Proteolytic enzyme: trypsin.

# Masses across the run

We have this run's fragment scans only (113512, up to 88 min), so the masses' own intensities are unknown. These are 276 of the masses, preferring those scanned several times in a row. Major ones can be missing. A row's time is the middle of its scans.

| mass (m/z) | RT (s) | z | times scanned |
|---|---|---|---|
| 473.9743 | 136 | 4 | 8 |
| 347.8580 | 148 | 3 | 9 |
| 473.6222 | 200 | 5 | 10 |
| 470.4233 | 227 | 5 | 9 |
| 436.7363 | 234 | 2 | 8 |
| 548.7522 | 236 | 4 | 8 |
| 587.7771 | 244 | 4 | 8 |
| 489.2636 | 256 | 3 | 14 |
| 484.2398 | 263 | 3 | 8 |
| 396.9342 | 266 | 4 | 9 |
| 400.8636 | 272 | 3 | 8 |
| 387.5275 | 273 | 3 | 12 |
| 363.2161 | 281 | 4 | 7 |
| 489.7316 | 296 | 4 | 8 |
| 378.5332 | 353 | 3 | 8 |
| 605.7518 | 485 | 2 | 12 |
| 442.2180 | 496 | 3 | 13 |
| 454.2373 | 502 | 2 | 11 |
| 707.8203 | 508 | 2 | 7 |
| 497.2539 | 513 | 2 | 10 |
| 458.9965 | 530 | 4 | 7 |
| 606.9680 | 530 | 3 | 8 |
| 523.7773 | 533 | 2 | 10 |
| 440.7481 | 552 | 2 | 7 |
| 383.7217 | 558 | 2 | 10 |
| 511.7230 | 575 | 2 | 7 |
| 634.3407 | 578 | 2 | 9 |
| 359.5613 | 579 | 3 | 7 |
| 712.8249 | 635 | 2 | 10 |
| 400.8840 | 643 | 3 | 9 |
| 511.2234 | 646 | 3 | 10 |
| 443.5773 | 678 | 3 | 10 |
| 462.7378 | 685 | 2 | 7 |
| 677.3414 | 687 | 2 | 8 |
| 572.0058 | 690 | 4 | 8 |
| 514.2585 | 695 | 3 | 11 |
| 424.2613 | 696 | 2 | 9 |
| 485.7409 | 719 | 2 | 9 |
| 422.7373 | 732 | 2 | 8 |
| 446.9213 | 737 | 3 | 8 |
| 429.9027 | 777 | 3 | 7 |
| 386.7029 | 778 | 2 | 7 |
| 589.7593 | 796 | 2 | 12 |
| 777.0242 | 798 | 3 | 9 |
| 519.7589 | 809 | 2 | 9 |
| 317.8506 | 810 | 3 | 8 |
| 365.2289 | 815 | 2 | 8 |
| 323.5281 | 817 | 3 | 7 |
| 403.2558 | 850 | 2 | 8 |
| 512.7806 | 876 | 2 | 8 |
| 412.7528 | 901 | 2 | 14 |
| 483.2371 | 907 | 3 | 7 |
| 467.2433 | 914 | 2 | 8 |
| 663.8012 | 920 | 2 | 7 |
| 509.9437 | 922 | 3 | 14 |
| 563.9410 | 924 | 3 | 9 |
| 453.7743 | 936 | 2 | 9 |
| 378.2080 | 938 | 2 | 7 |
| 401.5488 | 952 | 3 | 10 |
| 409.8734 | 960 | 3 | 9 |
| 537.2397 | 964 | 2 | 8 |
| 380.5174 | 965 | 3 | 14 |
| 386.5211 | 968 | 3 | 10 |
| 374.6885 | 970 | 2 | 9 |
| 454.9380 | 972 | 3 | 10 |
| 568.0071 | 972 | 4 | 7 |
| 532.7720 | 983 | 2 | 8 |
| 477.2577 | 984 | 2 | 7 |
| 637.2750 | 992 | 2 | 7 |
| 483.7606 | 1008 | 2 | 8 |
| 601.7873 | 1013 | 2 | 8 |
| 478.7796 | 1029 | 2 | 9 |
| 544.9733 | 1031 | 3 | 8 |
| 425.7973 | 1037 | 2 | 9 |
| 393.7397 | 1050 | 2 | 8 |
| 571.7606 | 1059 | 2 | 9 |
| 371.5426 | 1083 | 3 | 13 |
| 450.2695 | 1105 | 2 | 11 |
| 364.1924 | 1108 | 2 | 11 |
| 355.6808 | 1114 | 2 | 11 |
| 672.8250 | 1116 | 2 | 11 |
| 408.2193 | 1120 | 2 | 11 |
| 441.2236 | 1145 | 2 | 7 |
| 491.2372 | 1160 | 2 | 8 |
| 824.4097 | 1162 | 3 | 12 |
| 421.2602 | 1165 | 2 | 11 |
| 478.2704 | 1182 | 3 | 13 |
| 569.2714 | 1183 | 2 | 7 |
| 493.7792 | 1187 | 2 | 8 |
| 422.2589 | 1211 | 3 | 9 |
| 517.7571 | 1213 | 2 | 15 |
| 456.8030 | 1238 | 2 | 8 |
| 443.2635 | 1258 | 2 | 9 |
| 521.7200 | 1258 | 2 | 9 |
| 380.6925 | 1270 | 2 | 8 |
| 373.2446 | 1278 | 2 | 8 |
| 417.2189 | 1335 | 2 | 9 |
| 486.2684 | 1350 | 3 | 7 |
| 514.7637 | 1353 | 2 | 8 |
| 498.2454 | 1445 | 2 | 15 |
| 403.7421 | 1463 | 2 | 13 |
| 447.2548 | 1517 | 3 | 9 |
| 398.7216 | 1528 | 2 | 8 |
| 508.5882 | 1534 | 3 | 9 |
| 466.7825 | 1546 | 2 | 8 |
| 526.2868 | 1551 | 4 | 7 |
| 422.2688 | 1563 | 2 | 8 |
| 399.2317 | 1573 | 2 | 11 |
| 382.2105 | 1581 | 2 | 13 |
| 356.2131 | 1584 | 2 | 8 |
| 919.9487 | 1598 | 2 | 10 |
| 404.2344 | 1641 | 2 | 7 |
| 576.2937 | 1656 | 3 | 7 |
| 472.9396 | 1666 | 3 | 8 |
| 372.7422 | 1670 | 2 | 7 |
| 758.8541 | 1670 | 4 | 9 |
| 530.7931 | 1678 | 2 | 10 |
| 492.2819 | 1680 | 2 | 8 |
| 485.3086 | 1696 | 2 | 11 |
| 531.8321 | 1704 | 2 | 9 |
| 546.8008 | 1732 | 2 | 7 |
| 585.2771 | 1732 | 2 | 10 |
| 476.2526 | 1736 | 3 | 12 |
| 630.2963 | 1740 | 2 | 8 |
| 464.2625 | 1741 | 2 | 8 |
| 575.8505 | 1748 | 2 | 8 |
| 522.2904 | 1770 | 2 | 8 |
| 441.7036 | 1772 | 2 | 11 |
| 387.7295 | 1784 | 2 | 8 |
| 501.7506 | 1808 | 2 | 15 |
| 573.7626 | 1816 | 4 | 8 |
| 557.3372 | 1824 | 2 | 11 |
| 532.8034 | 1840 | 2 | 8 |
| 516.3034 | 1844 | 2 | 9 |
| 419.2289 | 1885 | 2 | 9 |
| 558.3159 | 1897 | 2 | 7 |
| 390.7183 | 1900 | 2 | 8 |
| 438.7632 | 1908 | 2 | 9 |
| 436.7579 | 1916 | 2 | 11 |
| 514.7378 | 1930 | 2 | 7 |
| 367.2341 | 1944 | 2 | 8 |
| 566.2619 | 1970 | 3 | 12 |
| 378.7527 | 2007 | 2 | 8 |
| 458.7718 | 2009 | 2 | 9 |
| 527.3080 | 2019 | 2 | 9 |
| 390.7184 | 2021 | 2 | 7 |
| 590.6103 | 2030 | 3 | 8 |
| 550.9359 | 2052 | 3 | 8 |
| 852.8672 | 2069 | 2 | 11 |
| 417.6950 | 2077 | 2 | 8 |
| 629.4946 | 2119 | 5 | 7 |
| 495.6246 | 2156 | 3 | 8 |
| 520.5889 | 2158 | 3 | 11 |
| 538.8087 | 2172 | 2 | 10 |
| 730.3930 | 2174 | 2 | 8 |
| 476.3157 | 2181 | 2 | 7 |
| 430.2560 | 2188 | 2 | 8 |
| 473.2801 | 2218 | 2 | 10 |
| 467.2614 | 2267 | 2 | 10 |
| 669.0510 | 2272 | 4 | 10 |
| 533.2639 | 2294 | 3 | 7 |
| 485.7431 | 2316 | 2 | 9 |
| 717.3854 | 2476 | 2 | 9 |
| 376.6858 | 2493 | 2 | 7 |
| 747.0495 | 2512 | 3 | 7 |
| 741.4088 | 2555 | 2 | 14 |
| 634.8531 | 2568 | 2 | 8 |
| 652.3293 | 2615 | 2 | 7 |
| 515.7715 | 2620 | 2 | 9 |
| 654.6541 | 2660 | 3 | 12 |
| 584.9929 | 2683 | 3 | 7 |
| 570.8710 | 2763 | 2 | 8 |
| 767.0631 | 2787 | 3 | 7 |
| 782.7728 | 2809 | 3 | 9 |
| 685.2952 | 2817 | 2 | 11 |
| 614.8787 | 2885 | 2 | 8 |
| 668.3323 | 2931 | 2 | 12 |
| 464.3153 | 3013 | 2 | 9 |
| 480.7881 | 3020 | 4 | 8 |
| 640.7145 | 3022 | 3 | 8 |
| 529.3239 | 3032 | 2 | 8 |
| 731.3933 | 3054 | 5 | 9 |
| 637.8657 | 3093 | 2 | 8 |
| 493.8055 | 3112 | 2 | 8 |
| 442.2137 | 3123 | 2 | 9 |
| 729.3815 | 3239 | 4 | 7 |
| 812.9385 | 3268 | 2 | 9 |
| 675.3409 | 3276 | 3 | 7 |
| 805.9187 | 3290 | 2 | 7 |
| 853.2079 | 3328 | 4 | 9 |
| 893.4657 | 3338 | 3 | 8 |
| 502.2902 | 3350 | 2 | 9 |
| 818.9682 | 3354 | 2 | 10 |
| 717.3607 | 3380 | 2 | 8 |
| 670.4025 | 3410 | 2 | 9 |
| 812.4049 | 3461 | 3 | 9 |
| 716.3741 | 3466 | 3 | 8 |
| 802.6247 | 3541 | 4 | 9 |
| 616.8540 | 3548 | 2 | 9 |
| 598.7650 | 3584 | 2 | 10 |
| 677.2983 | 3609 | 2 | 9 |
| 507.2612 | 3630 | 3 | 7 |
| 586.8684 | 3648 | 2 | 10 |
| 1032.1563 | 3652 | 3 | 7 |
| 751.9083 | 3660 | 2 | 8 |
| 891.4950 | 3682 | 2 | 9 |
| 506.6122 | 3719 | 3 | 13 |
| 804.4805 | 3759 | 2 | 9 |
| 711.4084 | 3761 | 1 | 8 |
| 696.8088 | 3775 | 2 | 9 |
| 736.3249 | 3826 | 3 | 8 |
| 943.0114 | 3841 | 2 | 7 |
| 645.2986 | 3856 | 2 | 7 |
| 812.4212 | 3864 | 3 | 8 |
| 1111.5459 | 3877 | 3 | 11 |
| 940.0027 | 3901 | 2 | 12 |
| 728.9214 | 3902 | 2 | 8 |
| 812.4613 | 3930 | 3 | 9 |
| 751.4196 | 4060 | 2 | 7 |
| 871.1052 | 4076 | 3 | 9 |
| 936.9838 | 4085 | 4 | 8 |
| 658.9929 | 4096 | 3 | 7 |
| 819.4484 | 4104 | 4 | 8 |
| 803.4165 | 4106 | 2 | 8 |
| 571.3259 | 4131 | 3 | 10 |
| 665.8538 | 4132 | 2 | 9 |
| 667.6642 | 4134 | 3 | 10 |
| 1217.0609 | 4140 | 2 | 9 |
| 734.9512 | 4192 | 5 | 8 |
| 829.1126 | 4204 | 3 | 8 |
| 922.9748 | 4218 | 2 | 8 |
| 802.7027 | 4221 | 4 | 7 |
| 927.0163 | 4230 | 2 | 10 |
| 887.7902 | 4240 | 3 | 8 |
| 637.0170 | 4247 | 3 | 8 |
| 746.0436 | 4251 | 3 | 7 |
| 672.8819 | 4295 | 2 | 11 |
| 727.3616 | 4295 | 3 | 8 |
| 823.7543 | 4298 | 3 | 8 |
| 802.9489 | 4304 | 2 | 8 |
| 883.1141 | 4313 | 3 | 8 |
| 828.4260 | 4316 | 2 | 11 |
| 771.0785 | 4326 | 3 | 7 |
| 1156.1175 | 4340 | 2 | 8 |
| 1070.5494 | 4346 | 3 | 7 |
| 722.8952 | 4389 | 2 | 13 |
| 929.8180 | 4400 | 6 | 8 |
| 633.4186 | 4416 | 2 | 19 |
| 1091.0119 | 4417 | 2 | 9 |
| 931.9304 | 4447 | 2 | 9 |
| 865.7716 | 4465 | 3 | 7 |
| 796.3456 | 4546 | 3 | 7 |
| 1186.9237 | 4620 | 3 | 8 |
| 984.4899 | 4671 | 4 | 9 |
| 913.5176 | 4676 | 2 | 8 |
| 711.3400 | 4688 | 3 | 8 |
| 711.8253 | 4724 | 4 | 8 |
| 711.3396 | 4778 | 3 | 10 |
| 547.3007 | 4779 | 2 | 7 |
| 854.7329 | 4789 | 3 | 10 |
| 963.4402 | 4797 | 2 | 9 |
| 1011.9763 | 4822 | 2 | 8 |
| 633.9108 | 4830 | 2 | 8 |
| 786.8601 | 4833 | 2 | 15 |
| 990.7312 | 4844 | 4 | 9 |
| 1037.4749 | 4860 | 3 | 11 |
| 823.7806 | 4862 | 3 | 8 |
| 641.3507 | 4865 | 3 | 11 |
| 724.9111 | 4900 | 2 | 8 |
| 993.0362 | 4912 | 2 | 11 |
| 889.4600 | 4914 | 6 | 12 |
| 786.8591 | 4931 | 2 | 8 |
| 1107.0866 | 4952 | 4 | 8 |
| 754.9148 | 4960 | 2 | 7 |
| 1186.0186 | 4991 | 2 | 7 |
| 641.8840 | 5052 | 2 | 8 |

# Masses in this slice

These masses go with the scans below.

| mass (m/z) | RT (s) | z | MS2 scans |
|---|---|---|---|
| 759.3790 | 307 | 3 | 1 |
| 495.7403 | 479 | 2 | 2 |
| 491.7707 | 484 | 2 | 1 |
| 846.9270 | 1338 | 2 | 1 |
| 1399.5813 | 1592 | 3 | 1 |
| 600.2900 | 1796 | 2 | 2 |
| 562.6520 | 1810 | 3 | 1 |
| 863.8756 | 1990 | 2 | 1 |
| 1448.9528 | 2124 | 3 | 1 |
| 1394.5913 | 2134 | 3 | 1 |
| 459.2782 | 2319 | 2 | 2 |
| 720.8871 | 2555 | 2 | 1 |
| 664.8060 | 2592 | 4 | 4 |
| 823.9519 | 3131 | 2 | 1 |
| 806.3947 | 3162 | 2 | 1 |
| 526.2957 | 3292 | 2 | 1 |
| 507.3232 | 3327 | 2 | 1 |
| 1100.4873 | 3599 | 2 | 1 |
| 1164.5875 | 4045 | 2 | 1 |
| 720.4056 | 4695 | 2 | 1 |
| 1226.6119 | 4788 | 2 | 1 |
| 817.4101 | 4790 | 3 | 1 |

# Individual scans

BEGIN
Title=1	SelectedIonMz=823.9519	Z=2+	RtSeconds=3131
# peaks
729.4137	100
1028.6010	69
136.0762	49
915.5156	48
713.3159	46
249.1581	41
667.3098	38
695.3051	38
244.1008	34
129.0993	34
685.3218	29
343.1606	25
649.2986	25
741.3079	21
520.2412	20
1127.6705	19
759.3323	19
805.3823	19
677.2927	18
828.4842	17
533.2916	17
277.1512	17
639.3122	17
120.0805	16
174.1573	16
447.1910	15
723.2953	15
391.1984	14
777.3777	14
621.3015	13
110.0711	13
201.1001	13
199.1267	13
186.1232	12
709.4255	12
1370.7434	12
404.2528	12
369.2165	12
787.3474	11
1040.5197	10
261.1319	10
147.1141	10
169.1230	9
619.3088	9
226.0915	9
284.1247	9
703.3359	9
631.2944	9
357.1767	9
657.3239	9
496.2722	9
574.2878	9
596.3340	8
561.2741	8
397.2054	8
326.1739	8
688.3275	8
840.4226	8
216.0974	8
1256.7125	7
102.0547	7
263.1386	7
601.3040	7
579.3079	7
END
Interpreted peaks: 147.1141 (y1), 404.2528 (y4), 533.2916 (y5), 729.4137 (y7), 828.4842 (y8), 915.5156 (y9), 1028.6010 (y10), 1127.6705 (y11), 1256.7125 (y12), 1370.7434 (y13), 391.1984 (b3), 520.2412 (b4), 619.3088 (b5), 186.1232 (y2-H2O), 601.3040 (b5-H2O), 249.1581 (a2), 326.1739 (int(PVE)), 343.1606 (int(NEV)), 357.1767 (int(INE)), 102.0547 (immonium E), 136.0762 (immonium Y)
Sequences that fit:
- YINEVLSVPVESLGK (secure)

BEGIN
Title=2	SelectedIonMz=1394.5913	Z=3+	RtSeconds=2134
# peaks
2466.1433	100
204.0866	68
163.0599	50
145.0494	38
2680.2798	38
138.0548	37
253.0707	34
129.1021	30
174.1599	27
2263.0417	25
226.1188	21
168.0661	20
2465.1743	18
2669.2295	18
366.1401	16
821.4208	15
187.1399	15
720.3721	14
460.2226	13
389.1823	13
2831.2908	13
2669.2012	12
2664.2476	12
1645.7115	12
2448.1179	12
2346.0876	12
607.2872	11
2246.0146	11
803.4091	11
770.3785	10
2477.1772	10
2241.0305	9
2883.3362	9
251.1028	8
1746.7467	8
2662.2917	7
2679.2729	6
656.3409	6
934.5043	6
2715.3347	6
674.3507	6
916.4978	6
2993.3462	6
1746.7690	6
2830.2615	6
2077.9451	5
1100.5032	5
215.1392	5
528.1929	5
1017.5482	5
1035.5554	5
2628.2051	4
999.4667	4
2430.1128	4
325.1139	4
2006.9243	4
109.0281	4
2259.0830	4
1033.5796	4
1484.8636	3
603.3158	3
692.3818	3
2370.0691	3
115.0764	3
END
Interpreted peaks: 770.3785 (y7), 1100.5032 (y10), 2263.0417 (y20), 215.1392 (b2), 603.3158 (b5), 674.3507 (b6), 821.4208 (b7), 934.5043 (b8), 1035.5554 (b9), 129.1021 (y1-H2O), 2246.0146 (y20-NH3), 656.3409 (b6-H2O), 803.4091 (b7-H2O), 916.4978 (b8-H2O), 1017.5482 (b9-H2O), 138.0548 (oxonium HexNAc fragment), 168.0661 (oxonium HexNAc-2H2O), 204.0866 (oxonium HexNAc), 366.1401 (oxonium HexHexNAc), 528.1929 (oxonium Hex2HexNAc), 2477.1772 (Y0), 2680.2798 (Y1), 2883.3362 (Y2), 389.1823 (int(PQY)), 460.2226 (int(PQYA)), 607.2872 (int(PQYAF)), 720.3721 (int(PQYAFI))
Sequences that fit:
- TLPQYAFITPN[Glycan:HexNAc2Hex8]MTNDGHDSNIK isolated at M+2 (probable)

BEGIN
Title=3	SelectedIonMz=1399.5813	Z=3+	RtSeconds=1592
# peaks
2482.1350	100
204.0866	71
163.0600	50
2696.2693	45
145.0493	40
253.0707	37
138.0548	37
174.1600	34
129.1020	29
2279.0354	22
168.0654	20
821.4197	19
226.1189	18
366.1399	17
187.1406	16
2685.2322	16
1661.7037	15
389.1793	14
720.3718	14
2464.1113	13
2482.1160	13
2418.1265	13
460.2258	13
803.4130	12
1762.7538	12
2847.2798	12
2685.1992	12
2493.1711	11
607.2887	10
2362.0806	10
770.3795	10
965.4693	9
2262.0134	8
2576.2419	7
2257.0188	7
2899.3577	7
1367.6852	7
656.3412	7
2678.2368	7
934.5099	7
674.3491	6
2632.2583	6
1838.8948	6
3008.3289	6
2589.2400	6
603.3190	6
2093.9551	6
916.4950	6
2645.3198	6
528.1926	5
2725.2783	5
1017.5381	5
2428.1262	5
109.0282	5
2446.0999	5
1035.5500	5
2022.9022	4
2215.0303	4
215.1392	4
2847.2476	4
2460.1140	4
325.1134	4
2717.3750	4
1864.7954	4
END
Interpreted peaks: 770.3795 (y7), 2279.0354 (y20), 215.1392 (b2), 603.3190 (b5), 674.3491 (b6), 821.4197 (b7), 934.5099 (b8), 1035.5500 (b9), 129.1020 (y1-H2O), 2215.0303 (y20-CH4SO), 2262.0134 (y20-NH3), 656.3412 (b6-H2O), 803.4130 (b7-H2O), 916.4950 (b8-H2O), 1017.5381 (b9-H2O), 187.1406 (a2), 138.0548 (oxonium HexNAc fragment), 168.0654 (oxonium HexNAc-2H2O), 204.0866 (oxonium HexNAc), 366.1399 (oxonium HexHexNAc), 528.1926 (oxonium Hex2HexNAc), 2493.1711 (Y0), 2696.2693 (Y1), 2899.3577 (Y2), 389.1793 (int(PQY)), 607.2887 (int(PQYAF)), 720.3718 (int(PQYAFI))
Sequences that fit:
- TLPQYAFITPN[Glycan:HexNAc2Hex8]M[Oxidation]TNDGHDSNIK isolated at M+1 (probable)

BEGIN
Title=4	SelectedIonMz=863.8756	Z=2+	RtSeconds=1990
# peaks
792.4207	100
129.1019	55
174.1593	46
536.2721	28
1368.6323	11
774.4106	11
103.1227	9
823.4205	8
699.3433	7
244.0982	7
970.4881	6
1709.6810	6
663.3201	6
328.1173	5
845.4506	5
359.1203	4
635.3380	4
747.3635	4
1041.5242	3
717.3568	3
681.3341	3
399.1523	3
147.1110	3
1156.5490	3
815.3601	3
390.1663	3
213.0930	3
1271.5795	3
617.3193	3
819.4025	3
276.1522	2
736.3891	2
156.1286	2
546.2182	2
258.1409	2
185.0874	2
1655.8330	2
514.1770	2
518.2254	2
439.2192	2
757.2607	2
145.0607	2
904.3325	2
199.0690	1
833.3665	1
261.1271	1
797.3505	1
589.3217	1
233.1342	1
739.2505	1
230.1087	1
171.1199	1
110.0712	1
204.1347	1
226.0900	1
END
Interpreted peaks: 147.1110 (y1), 276.1522 (y2), 439.2192 (y3), 536.2721 (y4), 635.3380 (y5), 736.3891 (y6), 823.4205 (y7), 970.4881 (y8), 1041.5242 (y9), 1156.5490 (y10), 1271.5795 (y11), 1368.6323 (y12), 359.1203 (b4), 757.2607 (b8), 904.3325 (b9), 129.1019 (y1-H2O), 797.3505 (y15-H2O 2+), 739.2505 (b8-H2O), 145.0607 (a2), 390.1663 (int(PYE)), 399.1523 (int(ADPD)), 546.2182 (int(PDDAF))
Sequences that fit:
- DGADPDDAFSTVPYEK (secure)

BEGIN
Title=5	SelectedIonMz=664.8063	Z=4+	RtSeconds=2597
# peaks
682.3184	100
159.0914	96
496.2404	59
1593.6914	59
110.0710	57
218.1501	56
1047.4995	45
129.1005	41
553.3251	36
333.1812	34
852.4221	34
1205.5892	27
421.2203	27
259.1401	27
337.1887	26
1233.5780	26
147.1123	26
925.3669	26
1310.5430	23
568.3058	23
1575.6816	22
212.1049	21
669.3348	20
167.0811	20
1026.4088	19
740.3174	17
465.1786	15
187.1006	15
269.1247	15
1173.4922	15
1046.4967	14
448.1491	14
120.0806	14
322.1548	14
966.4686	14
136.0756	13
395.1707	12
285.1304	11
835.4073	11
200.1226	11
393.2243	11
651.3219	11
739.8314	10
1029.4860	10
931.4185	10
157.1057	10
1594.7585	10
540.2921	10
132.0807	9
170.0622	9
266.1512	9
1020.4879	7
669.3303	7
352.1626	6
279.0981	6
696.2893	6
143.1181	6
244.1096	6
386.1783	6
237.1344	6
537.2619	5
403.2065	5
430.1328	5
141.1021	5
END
Interpreted peaks: 147.1123 (y1), 218.1501 (y2), 496.2404 (y4), 682.3184 (y5), 852.4221 (y7), 966.4686 (y8), 421.2203 (b4), 669.3348 (b6), 1047.4995 (b10), 1233.5780 (b11), 739.8314 (b13 2+), 1593.6914 (b14), 129.1005 (y1-H2O), 1046.4967 (y9-NH3), 167.0811 (b2-H2O), 266.1512 (b3-H2O), 403.2065 (b4-H2O), 651.3219 (b6-H2O), 835.4073 (b8-H2O), 1029.4860 (b10-H2O), 1575.6816 (b14-H2O), 393.2243 (a4), 1205.5892 (a11), 212.1049 (int(PN)), 237.1344 (int(VH)), 244.1096 (int(GW)), 269.1247 (int(PNG)), 279.0981 (int(YD)), 465.1786 (int(WYD)), 696.2893 (int(PSHGWM)), 110.0710 (immonium H), 120.0806 (immonium F), 136.0756 (immonium Y), 159.0914 (immonium W)
Sequences that fit:
- PSVHFTPSHGWMNDPNGLWYDAK (secure)

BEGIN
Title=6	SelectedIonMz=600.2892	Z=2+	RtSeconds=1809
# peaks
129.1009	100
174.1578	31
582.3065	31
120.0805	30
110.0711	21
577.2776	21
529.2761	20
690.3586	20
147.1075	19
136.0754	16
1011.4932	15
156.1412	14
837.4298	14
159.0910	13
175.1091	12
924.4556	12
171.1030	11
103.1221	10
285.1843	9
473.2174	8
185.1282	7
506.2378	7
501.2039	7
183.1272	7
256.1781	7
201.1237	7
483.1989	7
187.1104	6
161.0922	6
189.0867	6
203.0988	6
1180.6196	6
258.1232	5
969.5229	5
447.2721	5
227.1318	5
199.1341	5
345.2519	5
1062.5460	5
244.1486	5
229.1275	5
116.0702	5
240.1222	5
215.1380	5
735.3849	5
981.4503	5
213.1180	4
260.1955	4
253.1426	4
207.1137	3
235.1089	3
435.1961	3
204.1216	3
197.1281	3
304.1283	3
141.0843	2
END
Interpreted peaks: 435.1961 (y3), 506.2378 (y4), 577.2776 (y5), 690.3586 (y6), 837.4298 (y7), 924.4556 (y8), 1011.4932 (y9), 189.0867 (b2), 161.0922 (a2), 120.0805 (immonium F)
Sequences that fit:
- TSSSFIAAMER (secure)

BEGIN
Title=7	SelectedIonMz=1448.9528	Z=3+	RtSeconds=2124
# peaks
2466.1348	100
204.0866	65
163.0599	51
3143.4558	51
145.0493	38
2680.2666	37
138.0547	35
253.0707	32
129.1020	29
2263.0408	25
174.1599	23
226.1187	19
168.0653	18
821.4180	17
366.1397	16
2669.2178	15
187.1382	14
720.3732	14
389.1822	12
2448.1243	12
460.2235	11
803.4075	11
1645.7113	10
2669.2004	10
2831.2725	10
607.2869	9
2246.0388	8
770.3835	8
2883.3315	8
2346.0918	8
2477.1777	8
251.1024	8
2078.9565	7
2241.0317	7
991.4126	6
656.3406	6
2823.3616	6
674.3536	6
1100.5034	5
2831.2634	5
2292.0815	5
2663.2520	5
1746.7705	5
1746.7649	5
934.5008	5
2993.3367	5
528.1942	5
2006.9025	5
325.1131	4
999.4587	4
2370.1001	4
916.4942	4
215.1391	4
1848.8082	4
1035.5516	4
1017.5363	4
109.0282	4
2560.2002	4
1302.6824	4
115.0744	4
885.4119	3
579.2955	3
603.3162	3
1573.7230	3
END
Interpreted peaks: 770.3835 (y7), 885.4119 (y8), 999.4587 (y9), 1100.5034 (y10), 2263.0408 (y20), 215.1391 (b2), 603.3162 (b5), 674.3536 (b6), 821.4180 (b7), 934.5008 (b8), 1035.5516 (b9), 129.1020 (y1-H2O), 2246.0388 (y20-NH3), 656.3406 (b6-H2O), 803.4075 (b7-H2O), 916.4942 (b8-H2O), 1017.5363 (b9-H2O), 138.0547 (oxonium HexNAc fragment), 168.0653 (oxonium HexNAc-2H2O), 204.0866 (oxonium HexNAc), 366.1397 (oxonium HexHexNAc), 528.1942 (oxonium Hex2HexNAc), 2477.1777 (Y0), 2680.2666 (Y1), 2883.3315 (Y2), 389.1822 (int(PQY)), 460.2235 (int(PQYA)), 607.2869 (int(PQYAF)), 720.3732 (int(PQYAFI))
Sequences that fit:
- TLPQYAFITPN[Glycan:HexNAc6Hex4]MTNDGHDSNIK isolated at M+1 (probable)

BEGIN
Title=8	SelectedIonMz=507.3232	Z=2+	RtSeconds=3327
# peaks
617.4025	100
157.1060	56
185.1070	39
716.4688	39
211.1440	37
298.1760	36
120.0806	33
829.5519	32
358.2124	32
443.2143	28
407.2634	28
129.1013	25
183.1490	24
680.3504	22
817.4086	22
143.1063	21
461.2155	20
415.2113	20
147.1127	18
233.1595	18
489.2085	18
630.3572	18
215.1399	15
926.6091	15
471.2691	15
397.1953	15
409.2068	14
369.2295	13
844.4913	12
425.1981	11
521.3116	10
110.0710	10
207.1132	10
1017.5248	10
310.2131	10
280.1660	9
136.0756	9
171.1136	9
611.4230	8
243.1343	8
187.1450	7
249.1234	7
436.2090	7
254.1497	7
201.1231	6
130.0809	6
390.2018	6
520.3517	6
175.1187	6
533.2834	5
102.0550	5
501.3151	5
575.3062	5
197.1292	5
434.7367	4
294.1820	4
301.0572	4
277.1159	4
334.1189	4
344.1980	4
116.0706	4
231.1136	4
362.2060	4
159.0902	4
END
Interpreted peaks: 147.1127 (y1), 407.2634 (y3), 520.3517 (y4), 617.4025 (y5), 716.4688 (y6), 829.5519 (y7), 926.6091 (y8), 298.1760 (b3), 129.1013 (y1-H2O), 280.1660 (b3-H2O), 310.2131 (int(PLV)), 358.2124 (int(PIF)), 120.0806 (immonium F)
Sequences that fit:
- SPLVPIFLK (secure)

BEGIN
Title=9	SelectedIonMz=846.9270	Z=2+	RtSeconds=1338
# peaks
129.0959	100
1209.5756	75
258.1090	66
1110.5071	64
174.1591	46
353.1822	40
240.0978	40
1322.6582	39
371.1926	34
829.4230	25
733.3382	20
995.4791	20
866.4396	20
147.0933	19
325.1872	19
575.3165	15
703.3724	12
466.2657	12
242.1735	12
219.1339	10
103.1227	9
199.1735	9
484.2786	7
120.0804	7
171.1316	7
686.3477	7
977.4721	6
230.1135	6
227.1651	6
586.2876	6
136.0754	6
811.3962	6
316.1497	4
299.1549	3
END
Interpreted peaks: 575.3165 (y5), 703.3724 (y6), 866.4396 (y7), 995.4791 (y8), 1110.5071 (y9), 1209.5756 (y10), 1322.6582 (y11), 258.1090 (b2), 371.1926 (b3), 484.2786 (b4), 686.3477 (y6-NH3), 977.4721 (y8-H2O), 240.0978 (b2-H2O), 353.1822 (b3-H2O), 466.2657 (b4-H2O), 230.1135 (a2), 136.0754 (immonium Y)
Sequences that fit:
- EQIIVDEYQNTNVK (secure)

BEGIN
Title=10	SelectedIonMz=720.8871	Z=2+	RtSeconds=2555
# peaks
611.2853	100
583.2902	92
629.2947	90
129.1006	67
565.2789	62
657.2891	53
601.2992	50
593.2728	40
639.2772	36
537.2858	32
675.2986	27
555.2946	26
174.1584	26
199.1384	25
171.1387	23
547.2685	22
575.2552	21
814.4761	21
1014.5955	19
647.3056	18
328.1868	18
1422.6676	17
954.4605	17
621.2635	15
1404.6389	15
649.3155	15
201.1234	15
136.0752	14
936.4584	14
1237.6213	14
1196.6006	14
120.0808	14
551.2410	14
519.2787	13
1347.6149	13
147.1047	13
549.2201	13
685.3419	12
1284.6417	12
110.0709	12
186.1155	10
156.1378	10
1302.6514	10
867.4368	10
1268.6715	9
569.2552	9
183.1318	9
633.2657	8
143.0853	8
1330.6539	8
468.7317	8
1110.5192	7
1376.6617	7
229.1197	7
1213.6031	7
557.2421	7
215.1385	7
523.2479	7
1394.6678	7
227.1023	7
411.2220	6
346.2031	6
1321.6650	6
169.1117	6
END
Interpreted peaks: 201.1234 (b2), 867.4368 (b10), 954.4605 (b11), 1196.6006 (b13), 936.4584 (b11-H2O), 468.7317 (b11-H2O 2+), 110.0709 (immonium H)
Sequences that fit:
- ISHVSTGGGASLELL (outside chance)
- LSHVSTGGGASLELL (outside chance)

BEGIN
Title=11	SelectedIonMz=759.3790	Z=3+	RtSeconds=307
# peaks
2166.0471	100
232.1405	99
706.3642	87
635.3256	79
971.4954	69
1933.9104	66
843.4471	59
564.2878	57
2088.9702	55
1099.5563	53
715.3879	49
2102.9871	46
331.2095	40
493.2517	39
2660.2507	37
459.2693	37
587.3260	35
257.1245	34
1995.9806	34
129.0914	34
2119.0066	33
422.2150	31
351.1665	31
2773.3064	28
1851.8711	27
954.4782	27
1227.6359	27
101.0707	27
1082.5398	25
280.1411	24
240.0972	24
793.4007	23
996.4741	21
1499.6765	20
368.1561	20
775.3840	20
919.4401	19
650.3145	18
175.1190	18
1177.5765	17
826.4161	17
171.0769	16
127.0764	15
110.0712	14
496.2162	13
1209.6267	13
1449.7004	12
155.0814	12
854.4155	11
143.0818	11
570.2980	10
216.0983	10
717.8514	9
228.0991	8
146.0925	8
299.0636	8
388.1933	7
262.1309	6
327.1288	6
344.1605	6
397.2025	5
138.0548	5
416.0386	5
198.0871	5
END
Interpreted peaks: 175.1190 (y1), 232.1405 (y2), 331.2095 (y3), 459.2693 (y4), 587.3260 (y5), 715.3879 (y6), 843.4471 (y7), 971.4954 (y8), 1099.5563 (y9), 1227.6359 (y10), 143.0818 (b2), 280.1411 (b3), 422.2150 (b5), 493.2517 (b6), 564.2878 (b7), 635.3256 (b8), 706.3642 (b9), 793.4007 (b10), 397.2025 (b10 2+), 1177.5765 (b13), 570.2980 (y5-NH3), 826.4161 (y7-NH3), 954.4782 (y8-NH3), 1082.5398 (y9-NH3), 919.4401 (y17-NH3 2+), 262.1309 (b3-H2O), 775.3840 (b10-H2O), 388.1933 (b10-H2O 2+), 198.0871 (int(SQ-H2O)), 216.0983 (int(SQ)), 257.1245 (int(QQ)), 101.0707 (immonium Q), 110.0712 (immonium H)
Sequences that fit:
- AAHAAAAAASQQQQQQQQQVGR (secure)

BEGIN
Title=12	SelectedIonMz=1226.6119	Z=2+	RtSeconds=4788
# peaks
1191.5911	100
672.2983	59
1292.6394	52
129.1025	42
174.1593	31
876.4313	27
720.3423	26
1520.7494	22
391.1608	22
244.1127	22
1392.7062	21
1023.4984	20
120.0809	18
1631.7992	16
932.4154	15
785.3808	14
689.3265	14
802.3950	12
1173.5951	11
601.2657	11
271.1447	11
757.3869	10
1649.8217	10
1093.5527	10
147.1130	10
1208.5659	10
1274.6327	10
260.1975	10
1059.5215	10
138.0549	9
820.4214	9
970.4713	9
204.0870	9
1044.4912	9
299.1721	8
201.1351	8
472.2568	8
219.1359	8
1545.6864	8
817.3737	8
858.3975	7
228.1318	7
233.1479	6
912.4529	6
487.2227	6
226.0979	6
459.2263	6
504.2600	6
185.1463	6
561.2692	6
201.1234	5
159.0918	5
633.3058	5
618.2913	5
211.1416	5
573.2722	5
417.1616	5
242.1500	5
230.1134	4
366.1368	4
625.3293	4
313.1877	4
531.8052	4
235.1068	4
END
Interpreted peaks: 147.1130 (y1), 260.1975 (y2), 633.3058 (y5), 720.3423 (y6), 876.4313 (y8), 1023.4984 (y9), 1191.5911 (y11), 1292.6394 (y12), 1520.7494 (y14), 391.1608 (b3), 618.2913 (b5), 689.3265 (b6), 1059.5215 (b9), 1631.7992 (b15), 129.1025 (y1-H2O), 1274.6327 (y12-H2O), 487.2227 (b4-NH3), 601.2657 (b5-NH3), 672.2983 (b6-NH3), 785.3808 (b7-NH3), 912.4529 (b8-H2O), 201.1234 (int(VT)), 242.1500 (int(LQ)), 299.1721 (int(LNA)), 313.1877 (int(ALQ)), 472.2568 (int(PAFGV)), 120.0809 (immonium F)
Sequences that fit:
- QDFLNALQEVTPAFGVSEEDLK isolated at M+2 (secure)

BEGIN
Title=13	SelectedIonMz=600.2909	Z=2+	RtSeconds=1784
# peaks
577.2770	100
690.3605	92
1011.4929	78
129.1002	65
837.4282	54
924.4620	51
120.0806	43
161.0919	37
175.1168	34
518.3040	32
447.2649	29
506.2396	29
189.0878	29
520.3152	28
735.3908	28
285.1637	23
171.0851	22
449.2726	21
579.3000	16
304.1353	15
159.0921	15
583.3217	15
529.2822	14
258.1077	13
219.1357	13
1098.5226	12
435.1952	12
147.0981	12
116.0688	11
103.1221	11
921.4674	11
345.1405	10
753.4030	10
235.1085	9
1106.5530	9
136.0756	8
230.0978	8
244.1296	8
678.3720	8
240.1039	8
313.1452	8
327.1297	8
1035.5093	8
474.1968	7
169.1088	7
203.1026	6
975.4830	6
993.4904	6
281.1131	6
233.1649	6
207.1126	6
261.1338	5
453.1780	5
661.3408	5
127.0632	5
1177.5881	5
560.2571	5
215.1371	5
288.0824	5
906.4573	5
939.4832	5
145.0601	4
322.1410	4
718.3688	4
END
The same precursor as scan 6 and at about the same time. Recurring here: that scan's b2, y4, y5, y6, y7, y8 and y9.
Interpreted peaks: 175.1168 (y1), 506.2396 (y4), 577.2770 (y5), 690.3605 (y6), 837.4282 (y7), 924.4620 (y8), 1011.4929 (y9), 1098.5226 (y10), 189.0878 (b2), 906.4573 (y8-H2O), 993.4904 (y9-H2O), 258.1077 (b3-H2O), 345.1405 (b4-H2O), 161.0919 (a2), 207.1126 (int(SF-CO)), 235.1085 (int(SF)), 322.1410 (int(SSF)), 120.0806 (immonium F)
Sequences that fit:
- TSSSFIAAMER (secure)

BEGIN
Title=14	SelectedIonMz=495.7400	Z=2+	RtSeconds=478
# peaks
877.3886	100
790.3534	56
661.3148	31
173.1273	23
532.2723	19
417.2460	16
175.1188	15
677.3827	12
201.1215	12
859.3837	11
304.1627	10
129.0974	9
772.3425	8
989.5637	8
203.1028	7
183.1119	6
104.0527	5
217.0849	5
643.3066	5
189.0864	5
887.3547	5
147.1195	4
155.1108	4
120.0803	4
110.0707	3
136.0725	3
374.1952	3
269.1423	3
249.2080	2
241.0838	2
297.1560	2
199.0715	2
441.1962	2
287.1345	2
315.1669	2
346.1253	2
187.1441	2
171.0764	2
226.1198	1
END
Interpreted peaks: 175.1188 (y1), 304.1627 (y2), 417.2460 (y3), 532.2723 (y4), 661.3148 (y5), 790.3534 (y6), 877.3886 (y7), 201.1215 (b2), 287.1345 (y2-NH3), 643.3066 (y5-H2O), 772.3425 (y6-H2O), 859.3837 (y7-H2O), 183.1119 (b2-H2O), 441.1962 (b4-H2O), 173.1273 (a2), 346.1253 (int(SEE))
Sequences that fit:
- LSEEDIER (secure)

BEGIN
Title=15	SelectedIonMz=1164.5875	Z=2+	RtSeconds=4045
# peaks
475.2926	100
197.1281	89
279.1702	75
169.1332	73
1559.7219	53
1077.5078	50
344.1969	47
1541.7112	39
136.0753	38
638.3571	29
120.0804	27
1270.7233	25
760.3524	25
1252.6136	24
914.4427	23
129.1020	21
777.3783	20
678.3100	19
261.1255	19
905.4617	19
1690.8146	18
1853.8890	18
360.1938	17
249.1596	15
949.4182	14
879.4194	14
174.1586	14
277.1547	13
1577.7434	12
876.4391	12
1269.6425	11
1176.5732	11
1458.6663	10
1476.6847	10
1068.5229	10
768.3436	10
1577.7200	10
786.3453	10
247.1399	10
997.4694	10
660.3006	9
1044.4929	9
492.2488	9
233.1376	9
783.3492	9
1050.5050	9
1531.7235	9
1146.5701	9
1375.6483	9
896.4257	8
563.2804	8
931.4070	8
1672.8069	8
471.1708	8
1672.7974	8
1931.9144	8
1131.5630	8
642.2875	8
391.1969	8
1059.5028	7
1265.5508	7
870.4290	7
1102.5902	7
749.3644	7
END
Interpreted peaks: 279.1702 (y2), 475.2926 (y4), 638.3571 (y5), 277.1547 (b2), 391.1969 (b3), 492.2488 (b4), 563.2804 (b5), 678.3100 (b6), 777.3783 (b7), 905.4617 (b8), 1131.5630 (b10), 1375.6483 (b12), 1476.6847 (b13), 1577.7434 (b14), 1690.8146 (b15), 1853.8890 (b16), 660.3006 (b6-H2O), 760.3524 (b7-NH3), 1458.6663 (b13-H2O), 1559.7219 (b14-H2O), 1672.8069 (b15-H2O), 249.1596 (a2), 169.1332 (int(PV-CO)), 197.1281 (int(PV)), 261.1255 (int(YP)), 344.1969 (int(PVF)), 360.1938 (int(YPV)), 471.1708 (int(PEED)), 120.0804 (immonium F), 136.0753 (immonium Y)
Sequences that fit:
- YLNTADVKPEEDTTLYPVFL (secure)

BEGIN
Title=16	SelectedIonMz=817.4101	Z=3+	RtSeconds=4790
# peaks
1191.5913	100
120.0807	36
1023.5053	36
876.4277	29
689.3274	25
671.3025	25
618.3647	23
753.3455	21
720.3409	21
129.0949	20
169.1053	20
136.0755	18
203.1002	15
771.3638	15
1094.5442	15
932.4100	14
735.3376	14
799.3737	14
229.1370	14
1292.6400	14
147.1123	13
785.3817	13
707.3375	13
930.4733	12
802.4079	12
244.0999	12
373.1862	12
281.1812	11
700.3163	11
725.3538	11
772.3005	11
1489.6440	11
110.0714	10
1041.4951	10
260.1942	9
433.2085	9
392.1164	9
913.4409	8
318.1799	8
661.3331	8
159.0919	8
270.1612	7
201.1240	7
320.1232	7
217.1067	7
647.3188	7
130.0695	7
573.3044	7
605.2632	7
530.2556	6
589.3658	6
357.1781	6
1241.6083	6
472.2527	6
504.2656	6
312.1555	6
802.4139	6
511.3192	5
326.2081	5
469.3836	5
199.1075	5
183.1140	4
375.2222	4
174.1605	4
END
Interpreted peaks: 147.1123 (y1), 260.1942 (y2), 375.2222 (y3), 504.2656 (y4), 720.3409 (y6), 876.4277 (y8), 1023.5053 (y9), 1094.5442 (y10), 1191.5913 (y11), 1292.6400 (y12), 689.3274 (b6), 802.4079 (b7), 930.4733 (b8), 671.3025 (b6-H2O), 785.3817 (b7-NH3), 913.4409 (b8-NH3), 1041.4951 (b9-H2O), 1241.6083 (b11-H2O), 661.3331 (a6), 183.1140 (int(VT-H2O)), 199.1075 (int(TP)), 201.1240 (int(VT)), 357.1781 (int(QEV)), 373.1862 (int(PAFG)), 472.2527 (int(PAFGV)), 120.0807 (immonium F)
Sequences that fit:
- QDFLNALQEVTPAFGVSEEDLK (secure)

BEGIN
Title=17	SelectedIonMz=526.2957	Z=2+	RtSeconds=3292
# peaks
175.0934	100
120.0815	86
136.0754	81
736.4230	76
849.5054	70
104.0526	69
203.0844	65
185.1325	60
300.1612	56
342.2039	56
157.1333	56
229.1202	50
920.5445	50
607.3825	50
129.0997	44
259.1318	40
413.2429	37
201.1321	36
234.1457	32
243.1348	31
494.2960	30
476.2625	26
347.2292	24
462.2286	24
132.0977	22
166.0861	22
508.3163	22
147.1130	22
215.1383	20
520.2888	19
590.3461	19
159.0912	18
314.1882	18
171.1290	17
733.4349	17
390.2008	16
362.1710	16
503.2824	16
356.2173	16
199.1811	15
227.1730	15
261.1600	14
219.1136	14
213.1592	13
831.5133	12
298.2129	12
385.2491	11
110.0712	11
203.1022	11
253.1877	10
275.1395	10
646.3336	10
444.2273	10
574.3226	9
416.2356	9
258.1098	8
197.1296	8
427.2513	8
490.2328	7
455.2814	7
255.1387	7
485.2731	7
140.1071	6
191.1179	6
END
Interpreted peaks: 147.1130 (y1), 234.1457 (y2), 347.2292 (y3), 494.2960 (y4), 607.3825 (y5), 736.4230 (y6), 849.5054 (y7), 920.5445 (y8), 203.0844 (b2), 590.3461 (y5-NH3), 175.0934 (a2), 356.2173 (int(IEL)), 390.2008 (int(ELF)), 427.2513 (int(AIEL)), 503.2824 (int(IELF)), 104.0526 (immonium M), 120.0815 (immonium F)
Sequences that fit:
- MAIELFLSK (secure)

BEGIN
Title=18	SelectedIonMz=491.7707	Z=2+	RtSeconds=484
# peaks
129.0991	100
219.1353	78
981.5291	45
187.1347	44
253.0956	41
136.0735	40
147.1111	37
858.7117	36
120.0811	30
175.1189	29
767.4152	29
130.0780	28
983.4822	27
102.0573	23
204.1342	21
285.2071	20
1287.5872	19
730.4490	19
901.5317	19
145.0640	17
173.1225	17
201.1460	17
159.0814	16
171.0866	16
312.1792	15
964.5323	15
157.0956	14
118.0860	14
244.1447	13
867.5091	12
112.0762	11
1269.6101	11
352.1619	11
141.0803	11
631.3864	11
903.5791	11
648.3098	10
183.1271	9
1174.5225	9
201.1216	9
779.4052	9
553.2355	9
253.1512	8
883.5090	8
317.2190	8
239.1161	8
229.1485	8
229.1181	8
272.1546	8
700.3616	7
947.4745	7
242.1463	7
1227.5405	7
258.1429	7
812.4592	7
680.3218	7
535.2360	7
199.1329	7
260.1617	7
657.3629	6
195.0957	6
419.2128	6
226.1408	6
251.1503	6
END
Interpreted peaks: 147.1111 (y1), 204.1342 (y2), 317.2190 (y3), 631.3864 (y6), 730.4490 (y7), 867.5091 (y8), 253.0956 (b2), 352.1619 (b3), 553.2355 (b5), 779.4052 (b7), 535.2360 (b5-H2O), 648.3098 (b6-H2O)
Sequences that fit:
- DHVNSLLGK (secure)

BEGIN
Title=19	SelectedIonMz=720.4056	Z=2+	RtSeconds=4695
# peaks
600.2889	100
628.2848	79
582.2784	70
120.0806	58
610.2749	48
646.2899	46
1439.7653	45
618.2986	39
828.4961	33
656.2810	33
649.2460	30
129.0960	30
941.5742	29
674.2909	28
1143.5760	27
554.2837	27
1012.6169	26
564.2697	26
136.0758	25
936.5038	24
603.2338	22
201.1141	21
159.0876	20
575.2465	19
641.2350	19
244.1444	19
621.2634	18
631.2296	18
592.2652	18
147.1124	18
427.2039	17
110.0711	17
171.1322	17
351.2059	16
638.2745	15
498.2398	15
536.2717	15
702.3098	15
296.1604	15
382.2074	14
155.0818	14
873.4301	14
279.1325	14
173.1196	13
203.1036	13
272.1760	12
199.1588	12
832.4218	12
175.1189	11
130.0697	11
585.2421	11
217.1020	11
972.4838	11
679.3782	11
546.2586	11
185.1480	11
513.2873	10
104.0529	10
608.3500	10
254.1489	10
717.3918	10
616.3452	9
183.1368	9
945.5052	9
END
Interpreted peaks: 147.1124 (y1), 616.3452 (y5), 717.3918 (y6), 832.4218 (y7), 945.5052 (y8), 155.0818 (b2), 254.1489 (b3), 382.2074 (b4), 120.0806 (immonium F)
Sequences that fit:
- PGVQLIDTPQFPK (favoured)

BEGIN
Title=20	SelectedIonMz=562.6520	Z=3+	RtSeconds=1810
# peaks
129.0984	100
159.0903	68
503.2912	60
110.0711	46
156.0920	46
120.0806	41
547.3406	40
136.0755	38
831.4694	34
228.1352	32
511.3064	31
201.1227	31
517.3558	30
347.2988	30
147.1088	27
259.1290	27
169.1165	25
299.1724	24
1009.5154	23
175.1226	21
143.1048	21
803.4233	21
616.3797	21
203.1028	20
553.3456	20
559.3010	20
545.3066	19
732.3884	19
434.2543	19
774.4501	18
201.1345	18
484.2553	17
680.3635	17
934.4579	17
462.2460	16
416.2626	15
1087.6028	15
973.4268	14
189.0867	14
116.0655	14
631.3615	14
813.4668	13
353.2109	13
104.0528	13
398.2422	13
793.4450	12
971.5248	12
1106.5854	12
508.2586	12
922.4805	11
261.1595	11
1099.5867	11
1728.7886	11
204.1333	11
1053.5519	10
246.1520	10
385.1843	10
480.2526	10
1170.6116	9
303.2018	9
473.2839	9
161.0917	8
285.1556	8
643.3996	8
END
Interpreted peaks: 416.2626 (y4), 503.2912 (y5), 616.3797 (y6), 774.4501 (y8), 831.4694 (y9), 559.3010 (y13 2+), 228.1352 (b2), 299.1724 (b3), 398.2422 (b4), 813.4668 (y9-H2O), 971.5248 (y11-H2O), 1099.5867 (y13-H2O), 285.1556 (int(NAV))
Sequences that fit:
- LNAVVAGAGTGGTISGIAR isolated at M+1 (secure)

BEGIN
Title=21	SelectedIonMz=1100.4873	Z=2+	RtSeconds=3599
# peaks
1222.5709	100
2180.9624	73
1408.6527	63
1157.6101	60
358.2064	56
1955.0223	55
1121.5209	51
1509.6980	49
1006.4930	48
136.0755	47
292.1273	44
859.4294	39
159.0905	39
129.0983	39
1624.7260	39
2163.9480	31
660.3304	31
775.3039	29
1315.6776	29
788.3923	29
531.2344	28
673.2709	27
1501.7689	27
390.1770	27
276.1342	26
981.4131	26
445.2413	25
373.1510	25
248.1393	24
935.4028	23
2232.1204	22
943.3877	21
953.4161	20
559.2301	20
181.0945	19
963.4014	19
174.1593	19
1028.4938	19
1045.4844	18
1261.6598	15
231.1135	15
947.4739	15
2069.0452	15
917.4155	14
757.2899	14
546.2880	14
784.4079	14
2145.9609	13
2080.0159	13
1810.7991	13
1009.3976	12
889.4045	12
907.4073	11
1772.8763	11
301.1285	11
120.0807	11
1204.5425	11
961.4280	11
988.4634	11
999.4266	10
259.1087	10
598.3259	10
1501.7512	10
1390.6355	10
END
Interpreted peaks: 358.2064 (y3), 445.2413 (y4), 546.2880 (y5), 660.3304 (y6), 788.3923 (y7), 859.4294 (y8), 1006.4930 (y9), 1121.5209 (y10), 1222.5709 (y11), 1408.6527 (y12), 1509.6980 (y13), 1624.7260 (y14), 1810.7991 (y15), 276.1342 (b2), 390.1770 (b3), 1390.6355 (y12-H2O), 259.1087 (b2-NH3), 373.1510 (b3-NH3), 559.2301 (b4-NH3), 673.2709 (b5-H2O), 775.3039 (b6-NH3), 248.1393 (a2), 301.1285 (int(NW)), 120.0807 (immonium F), 159.0905 (immonium W)
Sequences that fit:
- QFNWDTWTDFAQNTSPNK (secure)

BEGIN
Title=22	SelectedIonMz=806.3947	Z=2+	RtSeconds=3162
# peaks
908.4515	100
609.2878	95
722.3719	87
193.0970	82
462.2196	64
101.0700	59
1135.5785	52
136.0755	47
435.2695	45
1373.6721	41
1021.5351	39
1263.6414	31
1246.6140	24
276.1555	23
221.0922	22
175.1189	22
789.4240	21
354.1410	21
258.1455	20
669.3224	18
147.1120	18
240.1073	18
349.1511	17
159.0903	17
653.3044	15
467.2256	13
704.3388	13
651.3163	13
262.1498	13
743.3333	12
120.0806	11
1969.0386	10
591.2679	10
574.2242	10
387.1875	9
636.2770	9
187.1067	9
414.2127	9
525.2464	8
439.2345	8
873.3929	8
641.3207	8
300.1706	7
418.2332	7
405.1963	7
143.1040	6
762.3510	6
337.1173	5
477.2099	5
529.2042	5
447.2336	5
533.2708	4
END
Interpreted peaks: 147.1120 (y1), 276.1555 (y2), 405.1963 (y3), 462.2196 (y4), 609.2878 (y5), 722.3719 (y6), 908.4515 (y7), 1021.5351 (y8), 1135.5785 (y9), 1263.6414 (y10), 221.0922 (b2), 349.1511 (b3), 477.2099 (b4), 704.3388 (b6), 258.1455 (y2-H2O), 387.1875 (y3-H2O), 1246.6140 (y10-NH3), 574.2242 (b5-NH3), 873.3929 (b7-NH3), 193.0970 (a2), 300.1706 (int(LW)), 414.2127 (int(NLW)), 101.0700 (immonium Q), 120.0806 (immonium F), 136.0755 (immonium Y), 159.0903 (immonium W)
Sequences that fit:
- GYQQNLWLFGEEK (secure)

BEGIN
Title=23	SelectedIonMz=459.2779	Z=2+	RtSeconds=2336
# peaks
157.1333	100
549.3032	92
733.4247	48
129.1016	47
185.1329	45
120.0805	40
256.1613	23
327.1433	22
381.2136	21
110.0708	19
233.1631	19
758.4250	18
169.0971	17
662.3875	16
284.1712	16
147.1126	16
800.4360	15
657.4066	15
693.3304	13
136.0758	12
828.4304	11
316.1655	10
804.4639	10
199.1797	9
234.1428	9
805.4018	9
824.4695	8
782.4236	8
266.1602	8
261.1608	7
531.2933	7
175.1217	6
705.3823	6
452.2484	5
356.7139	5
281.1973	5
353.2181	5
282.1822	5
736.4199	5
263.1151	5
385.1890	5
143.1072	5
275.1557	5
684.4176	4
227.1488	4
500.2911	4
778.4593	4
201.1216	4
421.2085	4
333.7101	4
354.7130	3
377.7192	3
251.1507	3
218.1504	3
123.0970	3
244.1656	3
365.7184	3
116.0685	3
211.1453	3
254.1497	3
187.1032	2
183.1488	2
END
Interpreted peaks: 147.1126 (y1), 234.1428 (y2), 381.2136 (y3), 452.2484 (y4), 549.3032 (y5), 275.1557 (y5 2+), 662.3875 (y6), 733.4247 (y7), 129.1016 (y1-H2O), 531.2933 (y5-H2O), 157.1333 (a2), 169.0971 (int(PA)), 183.1488 (int(LP-CO)), 211.1453 (int(LP)), 282.1822 (int(ALP)), 316.1655 (int(PAF)), 353.2181 (int(ALPA)), 120.0805 (immonium F)
Sequences that fit:
- AIALPAFSK (secure)

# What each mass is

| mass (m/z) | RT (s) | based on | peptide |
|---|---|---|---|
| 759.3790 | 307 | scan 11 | AAHAAAAAASQQQQQQQQQVGR |
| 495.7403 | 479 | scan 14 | LSEEDIER |
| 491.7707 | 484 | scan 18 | DHVNSLLGK |
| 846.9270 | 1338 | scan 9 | EQIIVDEYQNTNVK |
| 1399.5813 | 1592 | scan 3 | TLPQYAFITPN[Glycan:HexNAc2Hex8]M[Oxidation]TNDGHDSNIK isolated at M+1 |
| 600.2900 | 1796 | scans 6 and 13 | TSSSFIAAMER |
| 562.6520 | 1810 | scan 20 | LNAVVAGAGTGGTISGIAR isolated at M+1 |
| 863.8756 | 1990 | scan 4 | DGADPDDAFSTVPYEK |
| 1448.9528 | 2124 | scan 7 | TLPQYAFITPN[Glycan:HexNAc6Hex4]MTNDGHDSNIK isolated at M+1 |
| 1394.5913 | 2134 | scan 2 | TLPQYAFITPN[Glycan:HexNAc2Hex8]MTNDGHDSNIK isolated at M+2 |
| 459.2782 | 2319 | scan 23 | AIALPAFSK |
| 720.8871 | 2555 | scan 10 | ISHVSTGGGASLELL (only a guess) |
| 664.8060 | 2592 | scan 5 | PSVHFTPSHGWMNDPNGLWYDAK |
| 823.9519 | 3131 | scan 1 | YINEVLSVPVESLGK |
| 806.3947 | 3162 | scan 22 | GYQQNLWLFGEEK |
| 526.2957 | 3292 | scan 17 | MAIELFLSK |
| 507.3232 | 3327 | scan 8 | SPLVPIFLK |
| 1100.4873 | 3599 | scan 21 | QFNWDTWTDFAQNTSPNK |
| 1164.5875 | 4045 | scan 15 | YLNTADVKPEEDTTLYPVFL |
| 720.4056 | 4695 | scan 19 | PGVQLIDTPQFPK (uncertain) |
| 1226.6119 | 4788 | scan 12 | QDFLNALQEVTPAFGVSEEDLK isolated at M+2 |
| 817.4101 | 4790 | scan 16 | QDFLNALQEVTPAFGVSEEDLK |